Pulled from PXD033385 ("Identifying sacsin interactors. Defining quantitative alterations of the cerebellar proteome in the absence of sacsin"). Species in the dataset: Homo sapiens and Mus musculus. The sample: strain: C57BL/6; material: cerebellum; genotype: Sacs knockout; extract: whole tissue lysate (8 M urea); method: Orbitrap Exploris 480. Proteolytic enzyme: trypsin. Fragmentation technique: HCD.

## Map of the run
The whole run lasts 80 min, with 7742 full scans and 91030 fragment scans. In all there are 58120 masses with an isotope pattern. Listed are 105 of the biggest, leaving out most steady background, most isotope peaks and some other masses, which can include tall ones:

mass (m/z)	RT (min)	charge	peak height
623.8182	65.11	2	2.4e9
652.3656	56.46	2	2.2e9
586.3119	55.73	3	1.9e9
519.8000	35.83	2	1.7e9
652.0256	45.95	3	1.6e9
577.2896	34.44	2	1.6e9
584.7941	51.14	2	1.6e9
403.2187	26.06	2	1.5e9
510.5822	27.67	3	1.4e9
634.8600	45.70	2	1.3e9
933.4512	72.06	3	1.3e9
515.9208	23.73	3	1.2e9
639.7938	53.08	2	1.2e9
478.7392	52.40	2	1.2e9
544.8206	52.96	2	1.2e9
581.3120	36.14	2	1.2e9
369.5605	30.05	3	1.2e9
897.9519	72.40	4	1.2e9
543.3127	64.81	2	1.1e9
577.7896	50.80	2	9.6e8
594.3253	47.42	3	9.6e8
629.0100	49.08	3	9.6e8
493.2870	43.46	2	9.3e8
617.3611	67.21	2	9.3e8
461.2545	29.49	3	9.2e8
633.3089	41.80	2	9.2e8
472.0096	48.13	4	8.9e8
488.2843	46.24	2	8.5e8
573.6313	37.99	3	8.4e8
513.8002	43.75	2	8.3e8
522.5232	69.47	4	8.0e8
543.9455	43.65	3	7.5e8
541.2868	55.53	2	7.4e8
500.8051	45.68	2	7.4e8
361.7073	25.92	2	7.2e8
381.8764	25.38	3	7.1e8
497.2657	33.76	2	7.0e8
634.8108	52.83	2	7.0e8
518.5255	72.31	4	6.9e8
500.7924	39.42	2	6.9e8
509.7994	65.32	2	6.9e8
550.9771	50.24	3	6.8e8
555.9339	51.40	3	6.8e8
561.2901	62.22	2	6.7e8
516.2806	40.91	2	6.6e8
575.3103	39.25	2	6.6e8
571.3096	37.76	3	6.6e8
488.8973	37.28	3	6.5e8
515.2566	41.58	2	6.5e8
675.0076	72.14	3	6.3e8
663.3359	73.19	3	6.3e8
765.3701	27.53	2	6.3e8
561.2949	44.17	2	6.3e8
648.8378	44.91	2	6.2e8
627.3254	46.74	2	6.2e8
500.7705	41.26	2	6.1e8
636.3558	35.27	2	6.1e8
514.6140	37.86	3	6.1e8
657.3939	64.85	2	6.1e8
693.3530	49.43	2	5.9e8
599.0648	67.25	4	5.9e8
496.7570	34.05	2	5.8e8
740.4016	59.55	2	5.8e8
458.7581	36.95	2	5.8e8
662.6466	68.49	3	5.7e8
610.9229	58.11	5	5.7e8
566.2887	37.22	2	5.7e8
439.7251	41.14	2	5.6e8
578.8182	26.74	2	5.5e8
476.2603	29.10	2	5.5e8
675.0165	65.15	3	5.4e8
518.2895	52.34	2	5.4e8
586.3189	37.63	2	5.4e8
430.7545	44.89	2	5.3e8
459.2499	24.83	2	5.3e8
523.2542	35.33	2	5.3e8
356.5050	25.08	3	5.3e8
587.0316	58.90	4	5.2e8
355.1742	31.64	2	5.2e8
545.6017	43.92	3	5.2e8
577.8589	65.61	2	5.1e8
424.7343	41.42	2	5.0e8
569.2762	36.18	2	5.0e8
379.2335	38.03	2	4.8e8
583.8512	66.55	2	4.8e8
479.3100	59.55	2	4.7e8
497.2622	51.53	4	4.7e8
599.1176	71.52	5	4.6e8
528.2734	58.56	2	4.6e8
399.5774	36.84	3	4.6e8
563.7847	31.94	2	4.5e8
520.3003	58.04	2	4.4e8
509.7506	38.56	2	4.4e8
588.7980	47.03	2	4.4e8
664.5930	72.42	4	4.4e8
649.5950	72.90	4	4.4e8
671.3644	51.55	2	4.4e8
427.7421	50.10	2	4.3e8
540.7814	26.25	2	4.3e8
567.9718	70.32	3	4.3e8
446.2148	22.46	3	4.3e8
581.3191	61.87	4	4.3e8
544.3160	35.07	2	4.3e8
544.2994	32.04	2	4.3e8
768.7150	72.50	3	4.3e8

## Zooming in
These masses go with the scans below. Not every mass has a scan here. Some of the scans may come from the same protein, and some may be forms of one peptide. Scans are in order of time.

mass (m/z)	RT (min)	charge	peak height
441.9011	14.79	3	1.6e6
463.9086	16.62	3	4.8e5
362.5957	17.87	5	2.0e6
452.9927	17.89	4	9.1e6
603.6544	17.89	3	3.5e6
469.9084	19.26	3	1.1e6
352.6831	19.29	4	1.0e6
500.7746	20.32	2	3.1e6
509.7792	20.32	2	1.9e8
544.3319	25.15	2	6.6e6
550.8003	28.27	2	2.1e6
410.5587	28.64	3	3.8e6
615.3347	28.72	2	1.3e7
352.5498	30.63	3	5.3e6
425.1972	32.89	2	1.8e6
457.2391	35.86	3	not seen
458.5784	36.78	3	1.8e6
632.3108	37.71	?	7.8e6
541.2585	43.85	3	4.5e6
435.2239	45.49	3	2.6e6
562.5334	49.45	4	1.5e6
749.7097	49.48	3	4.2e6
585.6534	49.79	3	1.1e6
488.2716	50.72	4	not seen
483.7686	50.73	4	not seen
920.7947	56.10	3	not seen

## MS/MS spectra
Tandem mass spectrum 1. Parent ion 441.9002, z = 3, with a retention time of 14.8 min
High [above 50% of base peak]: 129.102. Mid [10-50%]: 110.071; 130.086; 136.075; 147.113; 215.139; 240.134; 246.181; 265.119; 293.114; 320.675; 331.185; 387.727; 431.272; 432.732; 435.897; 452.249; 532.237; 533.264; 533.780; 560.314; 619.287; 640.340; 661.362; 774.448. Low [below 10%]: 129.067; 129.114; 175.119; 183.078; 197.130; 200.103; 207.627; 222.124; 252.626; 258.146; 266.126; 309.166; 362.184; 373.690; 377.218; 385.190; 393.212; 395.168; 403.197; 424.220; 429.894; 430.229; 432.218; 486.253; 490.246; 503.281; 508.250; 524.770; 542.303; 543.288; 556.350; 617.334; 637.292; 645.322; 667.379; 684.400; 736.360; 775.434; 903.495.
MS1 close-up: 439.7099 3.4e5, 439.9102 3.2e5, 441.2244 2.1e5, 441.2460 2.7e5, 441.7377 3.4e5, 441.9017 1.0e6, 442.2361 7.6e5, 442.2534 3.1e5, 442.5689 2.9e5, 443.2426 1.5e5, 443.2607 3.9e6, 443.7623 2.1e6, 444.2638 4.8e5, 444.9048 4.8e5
What each peak is: y1-H2O at 129.10 | R immonium at 129.11 | y1-NH3 at 130.09 | Y immonium at 136.08 | y1 at 147.11 | int. IT-H2O at 197.13 | y3-NH3²⁺ at 207.63 | int. IT at 215.14 | b2-H2O at 240.13 | b2 at 258.15 | int. YE-CO at 265.12 | int. YE at 293.11 | y5²⁺ at 331.19 | b6-H2O²⁺ at 373.69 | y6²⁺ at 387.73 | a3 at 393.21 | b3-H2O at 403.20 | y3 at 431.27 | precursor-H2O³⁺ at 435.90 | y7²⁺ at 452.25 | y8-H2O²⁺ at 524.77 | b4-H2O at 532.24 | y8²⁺ at 533.78 | y4-H2O at 542.30 | y4-NH3 at 543.29 | y4 at 560.31 | b5-H2O at 645.32 | y5 at 661.36 | y6 at 774.45 | y7 at 903.50
Ranked matches:
- EKYEITEQRK (99%)

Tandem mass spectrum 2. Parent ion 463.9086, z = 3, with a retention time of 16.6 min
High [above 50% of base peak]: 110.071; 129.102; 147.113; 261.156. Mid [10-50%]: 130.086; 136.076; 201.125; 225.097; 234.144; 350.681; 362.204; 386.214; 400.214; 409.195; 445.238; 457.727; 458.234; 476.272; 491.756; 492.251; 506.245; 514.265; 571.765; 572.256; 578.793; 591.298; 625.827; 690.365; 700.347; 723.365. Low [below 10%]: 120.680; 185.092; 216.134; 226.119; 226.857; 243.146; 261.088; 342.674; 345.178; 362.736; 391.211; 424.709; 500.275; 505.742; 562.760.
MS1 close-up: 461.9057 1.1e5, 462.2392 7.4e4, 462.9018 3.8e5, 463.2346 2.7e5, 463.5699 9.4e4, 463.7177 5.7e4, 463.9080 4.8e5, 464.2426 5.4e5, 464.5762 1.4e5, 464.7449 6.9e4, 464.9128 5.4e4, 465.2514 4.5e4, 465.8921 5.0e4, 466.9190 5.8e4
What each peak is: H immonium at 110.07 | y1-H2O at 129.10 | y1-NH3 at 130.09 | Y immonium at 136.08 | y1 at 147.11 | y2-H2O at 216.13 | y2 at 234.14 | y3-H2O at 345.18 | b5²⁺ at 350.68 | b6-H2O²⁺ at 391.21 | b6²⁺ at 400.21 | b3 at 409.20 | b7²⁺ at 457.73 | precursor-NH3³⁺ at 458.23 | y4 at 476.27 | b8²⁺ at 514.27 | b4 at 572.26 | b9²⁺ at 578.79 | y5 at 591.30 | y6 at 690.37 | b5 at 700.35
Ranked matches:
- HRDYKVDLESK (99%)

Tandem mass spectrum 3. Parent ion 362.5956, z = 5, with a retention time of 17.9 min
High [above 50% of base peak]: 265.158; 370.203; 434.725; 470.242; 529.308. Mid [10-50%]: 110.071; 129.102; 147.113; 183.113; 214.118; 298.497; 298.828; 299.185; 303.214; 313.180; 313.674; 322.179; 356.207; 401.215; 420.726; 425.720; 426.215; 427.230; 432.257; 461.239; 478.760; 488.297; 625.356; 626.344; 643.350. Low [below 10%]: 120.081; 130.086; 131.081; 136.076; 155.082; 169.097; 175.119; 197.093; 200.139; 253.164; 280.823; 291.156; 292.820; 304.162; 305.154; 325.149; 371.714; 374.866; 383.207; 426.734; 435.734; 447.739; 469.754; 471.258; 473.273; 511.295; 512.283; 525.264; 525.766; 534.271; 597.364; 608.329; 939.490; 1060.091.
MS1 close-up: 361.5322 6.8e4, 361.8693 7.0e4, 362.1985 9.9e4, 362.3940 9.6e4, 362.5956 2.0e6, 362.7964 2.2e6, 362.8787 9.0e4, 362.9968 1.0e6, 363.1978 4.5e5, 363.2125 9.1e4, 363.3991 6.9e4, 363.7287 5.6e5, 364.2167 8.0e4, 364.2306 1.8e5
What each peak is: H immonium at 110.07 | F immonium at 120.08 | y1-H2O at 129.10 | y1-NH3 at 130.09 | y1 at 147.11 | int. VN at 214.12 | b2-NH3 at 253.16 | y4²⁺ at 265.16 | y2 at 303.21 | b5²⁺ at 313.18 | y5²⁺ at 322.18 | b6²⁺ at 370.20 | y6²⁺ at 371.71 | b7-H2O²⁺ at 425.72 | b7-NH3²⁺ at 426.22 | y7-H2O²⁺ at 426.73 | y7-NH3²⁺ at 427.23 | y3 at 432.26 | b7²⁺ at 434.73 | b8-H2O²⁺ at 461.24 | b8²⁺ at 470.24 | y8²⁺ at 471.26 | b4 at 488.30 | y4-H2O at 511.30 | y4-NH3 at 512.28 | b9-H2O²⁺ at 525.26 | y4 at 529.31 | b9²⁺ at 534.27 | a5 at 597.36 | b5-NH3 at 608.33 | b5 at 625.36 | y5 at 643.35
Ranked matches:
- LRAFHNEAQVNPERK (99%)

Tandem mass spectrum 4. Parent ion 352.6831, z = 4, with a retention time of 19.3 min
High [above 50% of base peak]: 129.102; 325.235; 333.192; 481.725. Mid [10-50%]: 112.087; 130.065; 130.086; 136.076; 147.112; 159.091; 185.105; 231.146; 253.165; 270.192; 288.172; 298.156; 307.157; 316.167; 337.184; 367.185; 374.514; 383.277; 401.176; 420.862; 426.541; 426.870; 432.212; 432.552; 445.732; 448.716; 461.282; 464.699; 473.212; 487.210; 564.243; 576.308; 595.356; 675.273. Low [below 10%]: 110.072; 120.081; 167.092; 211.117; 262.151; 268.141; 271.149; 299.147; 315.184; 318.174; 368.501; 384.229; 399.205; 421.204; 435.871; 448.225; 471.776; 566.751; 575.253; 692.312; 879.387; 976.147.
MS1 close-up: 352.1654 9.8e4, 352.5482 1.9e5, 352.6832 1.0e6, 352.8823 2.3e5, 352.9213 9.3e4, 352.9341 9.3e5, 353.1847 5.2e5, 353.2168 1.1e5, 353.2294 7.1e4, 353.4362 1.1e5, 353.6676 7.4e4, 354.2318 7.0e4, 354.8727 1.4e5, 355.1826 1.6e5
What each peak is: R-NH3 immonium at 112.09 | y1-H2O at 129.10 | y1-NH3 at 130.09 | Y immonium at 136.08 | y1 at 147.11 | W immonium at 159.09 | b2-NH3 at 253.17 | b2 at 270.19 | y2-NH3 at 316.17 | y2 at 333.19 | y5²⁺ at 367.19 | b3 at 384.23 | int. RED at 401.18 | b9³⁺ at 421.20 | y9³⁺ at 432.21 | y3 at 448.23 | y6²⁺ at 448.72 | int. YRED at 564.24 | y6-NH3 at 879.39
Ranked matches:
- IRNQYREDWK (99%)
Probably co-isolated: LRLPDASRK [z=3] - b3 at 383.28 | y4 at 461.28 | y5 at 576.31 | b5 at 595.36

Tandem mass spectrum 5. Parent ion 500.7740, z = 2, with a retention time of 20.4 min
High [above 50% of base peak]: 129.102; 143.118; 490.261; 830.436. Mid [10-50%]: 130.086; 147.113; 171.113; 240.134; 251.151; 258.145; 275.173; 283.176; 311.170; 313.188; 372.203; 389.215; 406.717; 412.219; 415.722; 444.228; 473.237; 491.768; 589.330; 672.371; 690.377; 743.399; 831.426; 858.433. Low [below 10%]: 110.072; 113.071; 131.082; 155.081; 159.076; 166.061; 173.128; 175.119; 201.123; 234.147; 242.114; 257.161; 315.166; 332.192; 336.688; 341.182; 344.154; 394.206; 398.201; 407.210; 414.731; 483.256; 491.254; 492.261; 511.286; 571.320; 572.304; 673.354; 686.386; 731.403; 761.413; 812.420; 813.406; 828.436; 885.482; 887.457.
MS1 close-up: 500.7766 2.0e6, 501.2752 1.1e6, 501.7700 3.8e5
What each peak is: y1-H2O at 129.10 | y1-NH3 at 130.09 | int. TG-CO at 131.08 | a2 at 143.12 | y1 at 147.11 | int. TG at 159.08 | b2 at 171.11 | int. TV-CO at 173.13 | int. TV at 201.12 | b3 at 240.13 | int. S(-18.01)AT at 242.11 | y2-H2O at 257.16 | y2-NH3 at 258.15 | y2 at 275.17 | a4 at 283.18 | b4 at 311.17 | y3-NH3 at 315.17 | y3 at 332.19 | y7-H2O²⁺ at 336.69 | int. S(-18.01)ATV at 341.18 | int. TGGQ at 344.15 | y8-H2O²⁺ at 372.20 | y4 at 389.22 | b5-H2O at 394.21 | y9-H2O²⁺ at 406.72 | y9-NH3²⁺ at 407.21 | b5 at 412.22 | y9²⁺ at 415.72 | y5-NH3 at 473.24 | y5 at 490.26 | precursor-H2O²⁺ at 491.77 | precursor-NH3²⁺ at 492.26 | b6 at 511.29 | y6-H2O at 571.32 | y6-NH3 at 572.30 | y6 at 589.33 | y7-H2O at 672.37 | y7-NH3 at 673.35 | y7 at 690.38 | y8-H2O at 743.40 | y8 at 761.41 | y9-H2O at 812.42 | y9-NH3 at 813.41 | y9 at 830.44
Ranked matches:
- GLS(-18.01)ATVTGGQK (70%)
- GLSAT(-18.01)VTGGQK (15%)

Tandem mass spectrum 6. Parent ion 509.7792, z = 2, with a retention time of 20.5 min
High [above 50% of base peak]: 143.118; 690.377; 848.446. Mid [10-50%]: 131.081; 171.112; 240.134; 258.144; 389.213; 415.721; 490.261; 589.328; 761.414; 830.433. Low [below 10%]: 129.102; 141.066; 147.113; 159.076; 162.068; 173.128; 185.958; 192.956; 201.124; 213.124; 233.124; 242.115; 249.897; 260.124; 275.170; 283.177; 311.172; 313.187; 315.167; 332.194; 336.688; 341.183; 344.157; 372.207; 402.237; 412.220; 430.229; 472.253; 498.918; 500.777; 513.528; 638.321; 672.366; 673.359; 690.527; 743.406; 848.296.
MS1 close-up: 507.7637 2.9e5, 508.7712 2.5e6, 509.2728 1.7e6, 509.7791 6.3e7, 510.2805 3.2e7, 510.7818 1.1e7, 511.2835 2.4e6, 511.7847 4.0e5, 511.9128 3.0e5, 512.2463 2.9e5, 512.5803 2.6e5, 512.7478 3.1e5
What each peak is: y1-H2O at 129.10 | int. SA-CO at 131.08 | int. SA-H2O at 141.07 | a2 at 143.12 | y1 at 147.11 | int. SA at 159.08 | b2 at 171.11 | int. LS-CO at 173.13 | int. LS at 201.12 | b3-H2O at 240.13 | int. SAT-H2O at 242.12 | b3 at 258.14 | int. SAT at 260.12 | y2 at 275.17 | b4-H2O at 311.17 | y3-NH3 at 315.17 | y3 at 332.19 | y7-H2O²⁺ at 336.69 | int. TGGQ at 344.16 | y8-H2O²⁺ at 372.21 | y4 at 389.21 | b5-H2O at 412.22 | y9-H2O²⁺ at 415.72 | b5 at 430.23 | y5-H2O at 472.25 | y5 at 490.26 | precursor-H2O²⁺ at 500.78 | y6 at 589.33 | y7-H2O at 672.37 | y7 at 690.38 | y8-H2O at 743.41 | y8 at 761.41 | y9-H2O at 830.43 | y9 at 848.45
Ranked matches:
- GLSATVTGGQK (99%)

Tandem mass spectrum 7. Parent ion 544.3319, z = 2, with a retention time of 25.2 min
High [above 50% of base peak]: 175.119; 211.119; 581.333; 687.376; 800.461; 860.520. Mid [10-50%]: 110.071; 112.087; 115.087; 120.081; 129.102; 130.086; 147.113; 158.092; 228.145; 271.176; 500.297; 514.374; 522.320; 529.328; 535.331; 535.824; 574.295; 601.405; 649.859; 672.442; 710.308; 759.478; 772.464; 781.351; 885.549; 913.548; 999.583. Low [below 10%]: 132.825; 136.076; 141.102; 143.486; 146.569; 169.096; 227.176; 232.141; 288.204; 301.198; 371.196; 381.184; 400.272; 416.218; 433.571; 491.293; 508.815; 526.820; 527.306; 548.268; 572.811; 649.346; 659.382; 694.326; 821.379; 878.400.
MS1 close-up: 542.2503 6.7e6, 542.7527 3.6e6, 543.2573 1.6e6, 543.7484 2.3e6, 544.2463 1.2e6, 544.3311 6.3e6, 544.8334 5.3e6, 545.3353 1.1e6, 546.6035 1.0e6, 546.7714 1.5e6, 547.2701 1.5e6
What each peak is: R-NH3 immonium at 112.09 | y1-NH3 at 158.09 | y1 at 175.12 | b2-NH3 at 211.12 | int. II at 227.18 | b2 at 228.15 | y2-NH3 at 271.18 | y2 at 288.20 | a3 at 301.20 | y9-NH3²⁺ at 500.30 | y9²⁺ at 508.82 | y4 at 514.37 | precursor-H2O²⁺ at 535.33 | precursor-NH3²⁺ at 535.82 | b6 at 574.30 | y5 at 601.41 | a7 at 659.38 | y6 at 672.44 | b7 at 687.38 | y7 at 759.48 | a8 at 772.46 | b8 at 800.46 | y8 at 860.52 | a9 at 885.55 | b9 at 913.55 | y9-NH3 at 999.58
Ranked matches:
- ARTSASIILR (99%)

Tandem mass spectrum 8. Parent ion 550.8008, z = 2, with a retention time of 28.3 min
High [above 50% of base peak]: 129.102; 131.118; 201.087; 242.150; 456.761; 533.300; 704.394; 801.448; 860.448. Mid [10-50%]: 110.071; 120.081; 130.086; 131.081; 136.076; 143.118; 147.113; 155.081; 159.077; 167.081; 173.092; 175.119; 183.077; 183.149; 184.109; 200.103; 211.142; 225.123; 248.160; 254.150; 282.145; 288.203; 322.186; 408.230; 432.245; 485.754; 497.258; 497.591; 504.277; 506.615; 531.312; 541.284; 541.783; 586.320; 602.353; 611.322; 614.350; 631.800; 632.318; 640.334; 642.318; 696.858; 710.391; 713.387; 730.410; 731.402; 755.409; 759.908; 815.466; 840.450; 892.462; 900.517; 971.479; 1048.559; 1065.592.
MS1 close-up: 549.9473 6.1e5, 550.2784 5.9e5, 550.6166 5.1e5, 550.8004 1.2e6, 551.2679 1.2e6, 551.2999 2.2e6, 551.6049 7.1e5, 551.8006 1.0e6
What each peak is: y1-H2O at 129.10 | y1-NH3 at 130.09 | y1 at 147.11 | a2 at 173.09 | b2-H2O at 183.08 | b2 at 201.09 | int. AVA at 242.15 | b3-H2O at 282.15 | y4 at 432.25 | y5 at 531.31 | y6 at 602.35 | y7-NH3 at 713.39 | y7 at 730.41 | y8 at 801.45 | y9 at 900.52
Ranked matches:
- EAVAQAVEGVK (99%)

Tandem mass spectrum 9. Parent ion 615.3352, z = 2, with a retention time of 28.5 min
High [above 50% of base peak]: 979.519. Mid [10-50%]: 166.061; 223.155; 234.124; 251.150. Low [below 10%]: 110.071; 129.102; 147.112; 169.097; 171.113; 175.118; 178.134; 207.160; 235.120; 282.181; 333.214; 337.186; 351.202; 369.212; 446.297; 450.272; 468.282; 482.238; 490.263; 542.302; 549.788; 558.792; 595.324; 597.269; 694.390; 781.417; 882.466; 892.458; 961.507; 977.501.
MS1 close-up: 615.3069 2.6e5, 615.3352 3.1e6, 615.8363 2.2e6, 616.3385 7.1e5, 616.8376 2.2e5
What each peak is: H immonium at 110.07 | y1 at 175.12 | a2 at 223.16 | int. HP at 235.12 | b2 at 251.15 | y4 at 482.24 | y9²⁺ at 490.26 | y10-H2O²⁺ at 549.79 | y10²⁺ at 558.79 | y5 at 595.32 | y6 at 694.39 | y7 at 781.42 | y8 at 882.47 | y9-H2O at 961.51 | y9 at 979.52
Ranked matches:
- IHPTSVISGYR (99%)

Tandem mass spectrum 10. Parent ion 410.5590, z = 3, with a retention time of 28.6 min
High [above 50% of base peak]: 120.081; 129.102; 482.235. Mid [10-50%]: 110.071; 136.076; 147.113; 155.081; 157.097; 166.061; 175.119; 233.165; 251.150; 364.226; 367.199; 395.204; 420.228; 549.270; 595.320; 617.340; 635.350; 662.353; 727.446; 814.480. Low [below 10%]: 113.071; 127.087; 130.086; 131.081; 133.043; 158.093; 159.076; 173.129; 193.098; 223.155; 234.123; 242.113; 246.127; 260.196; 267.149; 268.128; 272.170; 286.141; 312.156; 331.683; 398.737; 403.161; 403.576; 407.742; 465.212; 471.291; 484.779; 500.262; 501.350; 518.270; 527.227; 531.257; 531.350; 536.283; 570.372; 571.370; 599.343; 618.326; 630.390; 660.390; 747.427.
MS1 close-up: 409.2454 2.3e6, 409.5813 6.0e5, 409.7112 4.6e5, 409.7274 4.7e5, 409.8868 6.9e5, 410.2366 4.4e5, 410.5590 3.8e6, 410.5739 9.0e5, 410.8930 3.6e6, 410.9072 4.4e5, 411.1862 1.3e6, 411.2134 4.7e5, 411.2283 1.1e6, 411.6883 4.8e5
Same neutral mass as scan 9, at another charge and at about the same time. The peaks in common include that scan's b2, y1, y4 and y5.
What each peak is: H immonium at 110.07 | Y immonium at 136.08 | y1-NH3 at 158.09 | y1 at 175.12 | a2 at 223.16 | b2 at 251.15 | int. PTS-H2O at 268.13 | int. PTS at 286.14 | y3 at 395.20 | y4-NH3 at 465.21 | y4 at 482.24 | b5-H2O at 518.27 | b5 at 536.28 | y5 at 595.32 | b6-H2O at 617.34 | b6 at 635.35
Ranked matches:
- IHPTSVISGYR (99%)
Probably co-isolated: FIGPSPEVVRK [z=3] - y1 at 147.11 | y4 at 501.35 | y5 at 630.39 | y6 at 727.45 | y7 at 814.48

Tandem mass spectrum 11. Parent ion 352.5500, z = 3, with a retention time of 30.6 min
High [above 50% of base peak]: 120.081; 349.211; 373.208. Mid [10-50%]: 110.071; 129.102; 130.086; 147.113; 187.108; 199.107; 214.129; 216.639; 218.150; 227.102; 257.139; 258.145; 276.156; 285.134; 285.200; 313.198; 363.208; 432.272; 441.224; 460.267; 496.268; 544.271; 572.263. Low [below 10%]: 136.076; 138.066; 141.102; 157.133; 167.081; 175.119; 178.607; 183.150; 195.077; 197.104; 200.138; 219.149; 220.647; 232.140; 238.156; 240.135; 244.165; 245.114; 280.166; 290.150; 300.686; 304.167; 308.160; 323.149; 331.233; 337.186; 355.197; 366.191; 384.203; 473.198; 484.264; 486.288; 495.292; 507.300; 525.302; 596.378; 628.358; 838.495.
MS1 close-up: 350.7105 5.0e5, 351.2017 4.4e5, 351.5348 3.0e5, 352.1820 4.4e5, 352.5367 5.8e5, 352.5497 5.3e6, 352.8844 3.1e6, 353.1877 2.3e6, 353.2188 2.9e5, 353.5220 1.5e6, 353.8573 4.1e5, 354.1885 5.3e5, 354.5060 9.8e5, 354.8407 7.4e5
What each peak is: F immonium at 120.08 | y1-H2O at 129.10 | y1-NH3 at 130.09 | y1 at 147.11 | b2-NH3 at 197.10 | y2-H2O at 200.14 | b2 at 214.13 | y2 at 218.15 | int. S(-18.01)PL at 280.17 | a3 at 285.20 | b3 at 313.20 | y3 at 331.23 | b7²⁺ at 363.21 | a4 at 432.27 | b4 at 460.27 | y6 at 596.38 | b6 at 628.36 | b8 at 838.50
Ranked matches:
- GRVFVS(-18.01)PLAK (85%)

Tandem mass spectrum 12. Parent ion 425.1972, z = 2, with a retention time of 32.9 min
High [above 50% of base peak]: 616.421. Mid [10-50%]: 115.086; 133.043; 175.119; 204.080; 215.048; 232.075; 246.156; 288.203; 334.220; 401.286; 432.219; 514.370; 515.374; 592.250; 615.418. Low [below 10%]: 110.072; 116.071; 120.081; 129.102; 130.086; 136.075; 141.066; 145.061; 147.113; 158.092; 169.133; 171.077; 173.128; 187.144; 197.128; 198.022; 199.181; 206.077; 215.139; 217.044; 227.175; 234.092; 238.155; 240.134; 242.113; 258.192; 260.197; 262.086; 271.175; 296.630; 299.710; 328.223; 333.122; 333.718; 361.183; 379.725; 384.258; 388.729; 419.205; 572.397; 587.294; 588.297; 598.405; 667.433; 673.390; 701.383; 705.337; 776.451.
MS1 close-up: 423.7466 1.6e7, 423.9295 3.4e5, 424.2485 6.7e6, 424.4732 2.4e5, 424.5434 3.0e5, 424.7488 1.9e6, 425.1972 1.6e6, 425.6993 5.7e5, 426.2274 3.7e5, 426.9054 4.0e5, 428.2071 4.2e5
What each peak is: C(cam) immonium at 133.04 | b2 at 145.06 | y1-NH3 at 158.09 | y1 at 175.12 | b3-H2O at 240.13 | y2 at 246.16 | y5²⁺ at 296.63 | y3 at 361.18 | y4 at 432.22 | y5 at 592.25 | y6 at 705.34
Ranked matches:
- GSLC(+57.02)ADAR (99%)

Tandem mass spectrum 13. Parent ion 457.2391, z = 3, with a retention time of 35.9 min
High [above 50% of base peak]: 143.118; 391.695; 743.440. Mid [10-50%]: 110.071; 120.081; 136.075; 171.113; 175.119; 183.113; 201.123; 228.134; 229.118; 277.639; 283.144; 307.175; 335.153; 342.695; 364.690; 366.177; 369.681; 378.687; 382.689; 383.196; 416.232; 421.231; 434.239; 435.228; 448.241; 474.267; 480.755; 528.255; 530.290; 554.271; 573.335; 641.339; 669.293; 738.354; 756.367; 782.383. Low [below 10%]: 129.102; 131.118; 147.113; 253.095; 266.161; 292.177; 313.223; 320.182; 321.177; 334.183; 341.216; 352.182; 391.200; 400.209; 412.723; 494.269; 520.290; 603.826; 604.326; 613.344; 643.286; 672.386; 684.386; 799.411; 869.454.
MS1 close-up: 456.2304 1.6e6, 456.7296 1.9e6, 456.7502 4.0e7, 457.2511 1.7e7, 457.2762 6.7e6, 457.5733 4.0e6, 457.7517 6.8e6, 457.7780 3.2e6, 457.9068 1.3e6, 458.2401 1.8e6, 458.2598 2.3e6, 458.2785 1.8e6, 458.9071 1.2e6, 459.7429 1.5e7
What each peak is: F immonium at 120.08 | Y immonium at 136.08 | y1 at 175.12 | a2 at 283.14 | y8²⁺ at 416.23 | y9²⁺ at 480.76 | y10²⁺ at 530.29 | y11²⁺ at 603.83 | y11²⁺ M+1 at 604.33 | b7 at 738.35
Ranked matches:
- YFVEAGAMAVRR (90%)

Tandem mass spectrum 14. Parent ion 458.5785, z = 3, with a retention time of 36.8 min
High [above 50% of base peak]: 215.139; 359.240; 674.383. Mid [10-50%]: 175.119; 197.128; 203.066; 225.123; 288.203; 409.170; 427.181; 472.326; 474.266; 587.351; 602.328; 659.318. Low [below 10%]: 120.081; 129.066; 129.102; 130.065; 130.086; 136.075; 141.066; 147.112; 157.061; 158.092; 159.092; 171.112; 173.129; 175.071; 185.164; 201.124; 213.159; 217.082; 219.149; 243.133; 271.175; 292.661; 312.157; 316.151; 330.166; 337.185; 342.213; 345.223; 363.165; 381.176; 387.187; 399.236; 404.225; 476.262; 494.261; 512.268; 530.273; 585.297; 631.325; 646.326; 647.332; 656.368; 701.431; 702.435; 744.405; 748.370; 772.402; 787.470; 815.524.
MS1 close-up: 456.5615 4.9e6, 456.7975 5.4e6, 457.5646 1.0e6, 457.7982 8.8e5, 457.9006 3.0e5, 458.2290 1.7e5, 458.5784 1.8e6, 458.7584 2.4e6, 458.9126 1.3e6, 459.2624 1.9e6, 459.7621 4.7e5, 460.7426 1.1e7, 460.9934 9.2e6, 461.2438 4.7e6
What each peak is: y1-NH3 at 158.09 | y1 at 175.12 | y5-H2O²⁺ at 292.66 | b5²⁺ at 330.17 | y3 at 345.22 | b3 at 399.24 | y4 at 474.27 | b4-H2O at 512.27 | b4 at 530.27 | y5-NH3 at 585.30 | y5 at 602.33 | a5 at 631.33 | b5 at 659.32 | a6 at 744.41 | b6 at 772.40
Ranked matches:
- ERLMELQEAVR (98%)
Probably co-isolated: ELSDIALR [z=2] - b2 at 243.13 | y2 at 288.20 | y3 at 359.24 | y4 at 472.33 | y5 at 587.35 | y6 at 674.38 | y7 at 787.47

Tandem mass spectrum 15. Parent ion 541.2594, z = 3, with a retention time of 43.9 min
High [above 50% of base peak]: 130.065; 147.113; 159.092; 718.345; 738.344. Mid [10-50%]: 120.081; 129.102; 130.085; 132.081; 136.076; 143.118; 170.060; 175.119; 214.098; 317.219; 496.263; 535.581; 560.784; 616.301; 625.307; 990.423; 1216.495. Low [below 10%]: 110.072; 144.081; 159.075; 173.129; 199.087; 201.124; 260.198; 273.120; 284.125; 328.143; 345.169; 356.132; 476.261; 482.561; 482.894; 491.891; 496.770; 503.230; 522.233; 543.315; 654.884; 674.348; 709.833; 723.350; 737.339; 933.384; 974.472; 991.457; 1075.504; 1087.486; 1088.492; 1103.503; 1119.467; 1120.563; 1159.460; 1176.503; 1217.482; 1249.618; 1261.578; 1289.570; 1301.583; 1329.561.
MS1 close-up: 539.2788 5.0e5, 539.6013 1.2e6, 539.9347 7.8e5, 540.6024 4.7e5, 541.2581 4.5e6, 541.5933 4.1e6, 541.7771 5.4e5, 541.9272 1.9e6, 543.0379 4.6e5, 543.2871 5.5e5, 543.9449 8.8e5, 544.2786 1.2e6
What each peak is: y1-H2O at 129.10 | y1-NH3 at 130.09 | Y immonium at 136.08 | y1 at 147.11 | W immonium at 159.09 | y2 at 260.20 | int. PEG at 284.13 | y3 at 317.22 | a2 at 345.17 | y8²⁺ at 496.26 | precursor-NH3³⁺ at 535.58 | y5 at 543.32 | y9²⁺ at 560.78 | y10-H2O²⁺ at 616.30 | y10²⁺ at 625.31 | y11-NH3²⁺ at 709.83 | y11²⁺ at 718.35 | b11²⁺ at 738.34 | y9 at 1120.56 | b8 at 1176.50 | y10 at 1249.62
Ranked matches:
- WWEEERYPEGIK (99%)

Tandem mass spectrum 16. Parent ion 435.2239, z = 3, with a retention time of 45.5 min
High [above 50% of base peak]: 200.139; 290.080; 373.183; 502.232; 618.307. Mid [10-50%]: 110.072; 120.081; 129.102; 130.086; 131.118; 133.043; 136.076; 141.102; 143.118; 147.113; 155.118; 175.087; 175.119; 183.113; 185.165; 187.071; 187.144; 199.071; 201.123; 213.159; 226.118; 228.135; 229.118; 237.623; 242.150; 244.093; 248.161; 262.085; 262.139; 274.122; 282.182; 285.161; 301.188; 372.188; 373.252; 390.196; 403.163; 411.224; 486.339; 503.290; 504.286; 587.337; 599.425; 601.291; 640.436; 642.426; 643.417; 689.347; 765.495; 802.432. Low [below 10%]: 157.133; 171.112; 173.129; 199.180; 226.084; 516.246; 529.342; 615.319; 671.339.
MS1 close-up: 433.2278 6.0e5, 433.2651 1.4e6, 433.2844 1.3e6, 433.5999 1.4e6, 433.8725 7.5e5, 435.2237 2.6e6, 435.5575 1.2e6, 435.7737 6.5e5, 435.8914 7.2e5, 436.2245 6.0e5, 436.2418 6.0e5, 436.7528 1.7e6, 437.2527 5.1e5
What each peak is: y1-H2O at 129.10 | y1-NH3 at 130.09 | C(cam) immonium at 133.04 | y1 at 147.11 | a2 at 185.17 | b2 at 213.16 | y2 at 262.14 | y3-H2O at 372.19 | y3 at 390.20 | int. LC(+57.02)E at 403.16 | b4 at 502.23 | int. LC(+57.02)EL at 516.25 | y5-NH3 at 601.29 | b5 at 615.32 | y5 at 618.31 | y6-H2O at 671.34 | y6 at 689.35 | y7 at 802.43
Ranked matches:
- VLC(+57.02)ELADLQDK (99%)

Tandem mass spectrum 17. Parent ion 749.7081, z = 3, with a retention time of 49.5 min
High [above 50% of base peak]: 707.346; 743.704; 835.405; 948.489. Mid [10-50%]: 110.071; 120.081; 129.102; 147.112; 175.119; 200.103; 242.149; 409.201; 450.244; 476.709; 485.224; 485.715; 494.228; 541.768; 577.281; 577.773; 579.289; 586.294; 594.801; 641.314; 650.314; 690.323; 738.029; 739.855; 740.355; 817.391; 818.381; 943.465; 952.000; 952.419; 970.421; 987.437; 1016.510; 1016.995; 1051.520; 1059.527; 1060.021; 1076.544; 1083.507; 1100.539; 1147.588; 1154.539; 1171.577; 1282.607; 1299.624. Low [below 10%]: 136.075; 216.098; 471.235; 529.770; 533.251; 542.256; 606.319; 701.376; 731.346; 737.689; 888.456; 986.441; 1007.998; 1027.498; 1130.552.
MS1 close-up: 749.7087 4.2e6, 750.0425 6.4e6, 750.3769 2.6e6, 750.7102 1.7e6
What each peak is: F immonium at 120.08 | y1 at 175.12 | int. AQ at 200.10 | b2 at 216.10 | int. QL at 242.15 | y6-H2O²⁺ at 409.20 | y3 at 450.24 | b8-H2O²⁺ at 485.22 | b8-NH3²⁺ at 485.72 | b8²⁺ at 494.23 | y8-H2O²⁺ at 529.77 | b9-H2O²⁺ at 541.77 | b9-NH3²⁺ at 542.26 | b10-H2O²⁺ at 577.28 | b10-NH3²⁺ at 577.77 | y4 at 579.29 | b10²⁺ at 586.29 | b11-H2O²⁺ at 641.31 | b11²⁺ at 650.31 | y5-NH3 at 690.32 | y5 at 707.35 | precursor-H2O³⁺ at 743.70 | y6-H2O at 817.39 | y6-NH3 at 818.38 | y6 at 835.41 | y15-NH3²⁺ at 943.47 | y7 at 948.49 | y15²⁺ at 952.00 | b8-NH3 at 970.42 | b8 at 987.44 | y16-NH3²⁺ at 1008.00 | y16²⁺ at 1016.51 | y17-NH3²⁺ at 1051.52 | y8-NH3 at 1059.53 | y17²⁺ at 1060.02 | y8 at 1076.54 | b9-NH3 at 1083.51 | b9 at 1100.54 | y9-NH3 at 1130.55 | y9 at 1147.59 | b10-NH3 at 1154.54 | b10 at 1171.58 | b11-NH3 at 1282.61 | b11 at 1299.62
Ranked matches:
- QSEQQRETLAQLQQEFQR (99%)

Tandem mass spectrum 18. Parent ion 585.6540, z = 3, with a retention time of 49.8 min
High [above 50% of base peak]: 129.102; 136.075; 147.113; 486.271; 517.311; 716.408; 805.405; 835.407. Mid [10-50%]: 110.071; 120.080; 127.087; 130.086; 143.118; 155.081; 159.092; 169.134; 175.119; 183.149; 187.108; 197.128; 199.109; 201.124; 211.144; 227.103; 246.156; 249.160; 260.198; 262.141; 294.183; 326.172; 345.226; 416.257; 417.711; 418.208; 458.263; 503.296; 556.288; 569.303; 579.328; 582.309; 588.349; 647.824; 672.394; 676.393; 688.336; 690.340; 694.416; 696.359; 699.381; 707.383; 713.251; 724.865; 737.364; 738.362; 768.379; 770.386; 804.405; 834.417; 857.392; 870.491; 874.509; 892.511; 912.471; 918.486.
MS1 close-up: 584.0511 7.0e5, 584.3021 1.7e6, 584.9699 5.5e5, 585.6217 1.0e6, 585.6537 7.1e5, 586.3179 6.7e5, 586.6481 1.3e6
What each peak is: a2 at 169.13 | y1 at 175.12 | b2 at 197.13 | y2 at 246.16 | y5 at 517.31 | y6 at 588.35 | b7 at 694.42 | y7-NH3 at 699.38 | y7 at 716.41 | b9-H2O at 874.51 | b9 at 892.51
Ranked matches:
- VPLPSLSPTM(+15.99)QAGTIAR (99%)

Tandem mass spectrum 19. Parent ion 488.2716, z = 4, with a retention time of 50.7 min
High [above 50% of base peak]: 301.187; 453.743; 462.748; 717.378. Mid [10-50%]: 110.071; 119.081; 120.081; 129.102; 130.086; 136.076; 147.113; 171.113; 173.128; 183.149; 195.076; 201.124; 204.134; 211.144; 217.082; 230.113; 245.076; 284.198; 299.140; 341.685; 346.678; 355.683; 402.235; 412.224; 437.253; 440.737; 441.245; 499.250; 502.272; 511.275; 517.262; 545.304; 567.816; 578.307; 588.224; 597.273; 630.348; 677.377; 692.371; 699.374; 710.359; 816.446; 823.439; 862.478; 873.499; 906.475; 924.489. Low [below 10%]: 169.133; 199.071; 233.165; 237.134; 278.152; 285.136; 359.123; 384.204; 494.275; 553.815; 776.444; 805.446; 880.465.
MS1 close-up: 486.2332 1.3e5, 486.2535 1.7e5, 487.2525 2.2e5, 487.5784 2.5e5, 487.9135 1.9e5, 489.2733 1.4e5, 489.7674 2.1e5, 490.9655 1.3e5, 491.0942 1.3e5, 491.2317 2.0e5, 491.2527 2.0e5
What each peak is: H immonium at 110.07 | y1-H2O at 129.10 | y1-NH3 at 130.09 | y1 at 147.11 | int. SI-CO at 173.13 | int. PL-CO at 183.15 | int. ES-H2O at 199.07 | int. SI at 201.12 | y2 at 204.13 | int. PL at 211.14 | int. ES at 217.08 | b5²⁺ at 299.14 | y3 at 301.19 | b6-H2O²⁺ at 346.68 | b6²⁺ at 355.68 | y4 at 402.24 | b7²⁺ at 412.22 | b8-H2O²⁺ at 453.74 | b8²⁺ at 462.75 | y5-H2O at 499.25 | b9-H2O²⁺ at 502.27 | b9²⁺ at 511.28 | y5 at 517.26 | b10²⁺ at 567.82 | b5 at 597.27 | y6 at 630.35 | y7-H2O at 699.37 | b6 at 710.36 | y7 at 717.38 | y8 at 816.45 | b7 at 823.44 | b8-H2O at 906.48 | b8 at 924.49
Ranked matches:
- RESHSILTPLVSLDTPGK (99%)

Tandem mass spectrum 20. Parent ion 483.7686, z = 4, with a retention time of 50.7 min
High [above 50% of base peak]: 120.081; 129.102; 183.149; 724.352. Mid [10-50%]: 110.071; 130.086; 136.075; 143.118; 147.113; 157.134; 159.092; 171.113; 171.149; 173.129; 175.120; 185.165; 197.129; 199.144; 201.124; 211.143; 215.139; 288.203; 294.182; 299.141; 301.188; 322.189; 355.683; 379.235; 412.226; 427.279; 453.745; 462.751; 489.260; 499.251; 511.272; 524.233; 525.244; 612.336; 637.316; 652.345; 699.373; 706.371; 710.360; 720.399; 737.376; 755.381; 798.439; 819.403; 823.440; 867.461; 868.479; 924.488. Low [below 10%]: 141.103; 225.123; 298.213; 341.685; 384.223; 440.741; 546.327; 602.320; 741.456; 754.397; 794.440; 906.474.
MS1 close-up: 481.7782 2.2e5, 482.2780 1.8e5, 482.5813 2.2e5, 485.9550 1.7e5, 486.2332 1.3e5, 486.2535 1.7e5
Against scan 19, the neutral mass is about 18.01 Da lighter. Shared peaks include scan 19's b6²⁺, b7, b7²⁺, b8, b8²⁺, b9²⁺, y1 and y3. Shifted by that mass: that scan's y4 to 384.22, y5 to 499.25, y6 to 612.34, y7 to 699.37, y8 to 798.44.
What each peak is: H immonium at 110.07 | y1-H2O at 129.10 | y1-NH3 at 130.09 | y1 at 147.11 | b5²⁺ at 299.14 | y3 at 301.19 | b6²⁺ at 355.68 | y4 at 384.22 | b7²⁺ at 412.23 | b8-H2O²⁺ at 453.75 | b8²⁺ at 462.75 | y5 at 499.25 | b9²⁺ at 511.27 | y6 at 612.34 | b12-NH3²⁺ at 652.35 | y7 at 699.37 | b6 at 710.36 | y8 at 798.44 | b7 at 823.44 | b8-H2O at 906.47 | b8 at 924.49
Ranked matches:
- RESHSILTPLVSLDT(-18.01)PGK (80%)
- RESHSILTPLVSLD(-18.01)TPGK (10%)

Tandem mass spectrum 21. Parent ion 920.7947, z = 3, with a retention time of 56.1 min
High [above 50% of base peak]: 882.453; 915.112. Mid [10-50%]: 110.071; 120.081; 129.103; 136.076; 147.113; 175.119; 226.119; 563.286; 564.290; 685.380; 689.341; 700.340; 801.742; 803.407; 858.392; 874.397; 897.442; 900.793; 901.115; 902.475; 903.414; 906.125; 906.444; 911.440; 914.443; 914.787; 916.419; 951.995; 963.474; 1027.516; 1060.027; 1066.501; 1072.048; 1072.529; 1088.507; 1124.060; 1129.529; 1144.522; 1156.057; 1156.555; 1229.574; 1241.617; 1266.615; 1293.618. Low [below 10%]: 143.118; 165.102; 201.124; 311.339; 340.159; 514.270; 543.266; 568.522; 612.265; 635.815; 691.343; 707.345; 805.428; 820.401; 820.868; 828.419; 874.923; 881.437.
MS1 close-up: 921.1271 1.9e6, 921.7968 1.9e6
Against scan 17, this peptide measures about 513.26 Da heavier. Recurring here: scan 17's y1, y5, y15²⁺ and y17²⁺.
What each peak is: F immonium at 120.08 | y1 at 175.12 | a2 at 201.12 | b4 at 514.27 | b10²⁺ at 635.82 | y5-H2O at 689.34 | b11²⁺ at 700.34 | y5 at 707.35 | y19³⁺ at 801.74 | b7 at 858.39 | y21³⁺ at 882.45 | precursor-H2O³⁺ at 914.79 | precursor-NH3³⁺ at 915.11 | y15²⁺ at 952.00 | b16²⁺ at 963.47 | b17²⁺ at 1027.52 | y17²⁺ at 1060.03 | y18²⁺ at 1124.06 | b19²⁺ at 1156.06 | b19²⁺ M+1 at 1156.56 | y20²⁺ at 1266.62 | b21²⁺ at 1293.62
Ranked matches:
- DLERQSEQQRETLAQLQQEFQR (90%)

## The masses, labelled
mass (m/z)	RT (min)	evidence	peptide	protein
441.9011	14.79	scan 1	EKYEITEQRK	Rpl6
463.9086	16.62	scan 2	HRDYKVDLESK	Zmat2
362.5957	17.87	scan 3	LRAFHNEAQVNPERK	Tcp1
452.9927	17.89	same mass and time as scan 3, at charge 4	LRAFHNEAQVNPERK	Tcp1
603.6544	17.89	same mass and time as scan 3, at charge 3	LRAFHNEAQVNPERK	Tcp1
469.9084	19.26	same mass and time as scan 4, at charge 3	IRNQYREDWK	Top1
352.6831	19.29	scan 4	IRNQYREDWK	Top1
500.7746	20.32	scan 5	GLS(-18.01)ATVTGGQK (site uncertain)	Plp1
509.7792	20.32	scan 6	GLSATVTGGQK	Plp1
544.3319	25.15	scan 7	ARTSASIILR	Tcp1
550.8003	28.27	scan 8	EAVAQAVEGVK	Il16
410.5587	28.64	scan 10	IHPTSVISGYR	Tcp1
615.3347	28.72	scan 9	IHPTSVISGYR	Tcp1
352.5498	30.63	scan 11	GRVFVS(-18.01)PLAK	Dlat
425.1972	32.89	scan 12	GSLC(+57.02)ADAR	Plp1
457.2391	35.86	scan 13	YFVEAGAMAVRR	Tcp1
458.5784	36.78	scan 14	ERLMELQEAVR	Mapk8ip3 (or a close relative)
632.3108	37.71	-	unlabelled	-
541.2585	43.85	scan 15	WWEEERYPEGIK	Top1
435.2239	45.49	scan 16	VLC(+57.02)ELADLQDK	Tcp1
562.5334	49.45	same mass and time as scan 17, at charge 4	QSEQQRETLAQLQQEFQR	Pfdn6
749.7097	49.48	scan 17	QSEQQRETLAQLQQEFQR	Pfdn6
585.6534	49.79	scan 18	VPLPSLSPTM(+15.99)QAGTIAR	Dlat
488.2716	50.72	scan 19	RESHSILTPLVSLDTPGK	Glod4
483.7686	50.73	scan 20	RESHSILTPLVSLDT(-18.01)PGK (site uncertain)	Glod4
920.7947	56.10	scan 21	DLERQSEQQRETLAQLQQEFQR	Pfdn6

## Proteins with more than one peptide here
- Scans 3, 7, 9, 10, 13 and 16: 5 peptides of T-complex protein 1 subunit alpha (Tcp1, P11983). These scans cover residues 74-84, 112-122, 299-310, 369-378 and 467-481 of its 556 residues.
- Scans 4 and 15: 2 peptides of DNA topoisomerase 1 (Top1, Q04750). These scans cover residues 207-218 and 459-468 of its 767 residues.
- Scans 5, 6 and 12: 2 peptides of Myelin proteolipid protein (Plp1, P60202). These scans cover residues 112-122 and 198-205 of its 277 residues.
- Scans 11 and 18: 2 peptides of Dihydrolipoyllysine-residue acetyltransferase component of pyruvate dehydrogenase complex, mitochondrial (Dlat, Q8BMF4). These scans cover residues 93-109 and 348-357 of its 642 residues.
- Scans 17 and 21: 2 peptides of Prefoldin subunit 6 (Pfdn6, Q03958). These scans cover residues 96-117 of its 127 residues.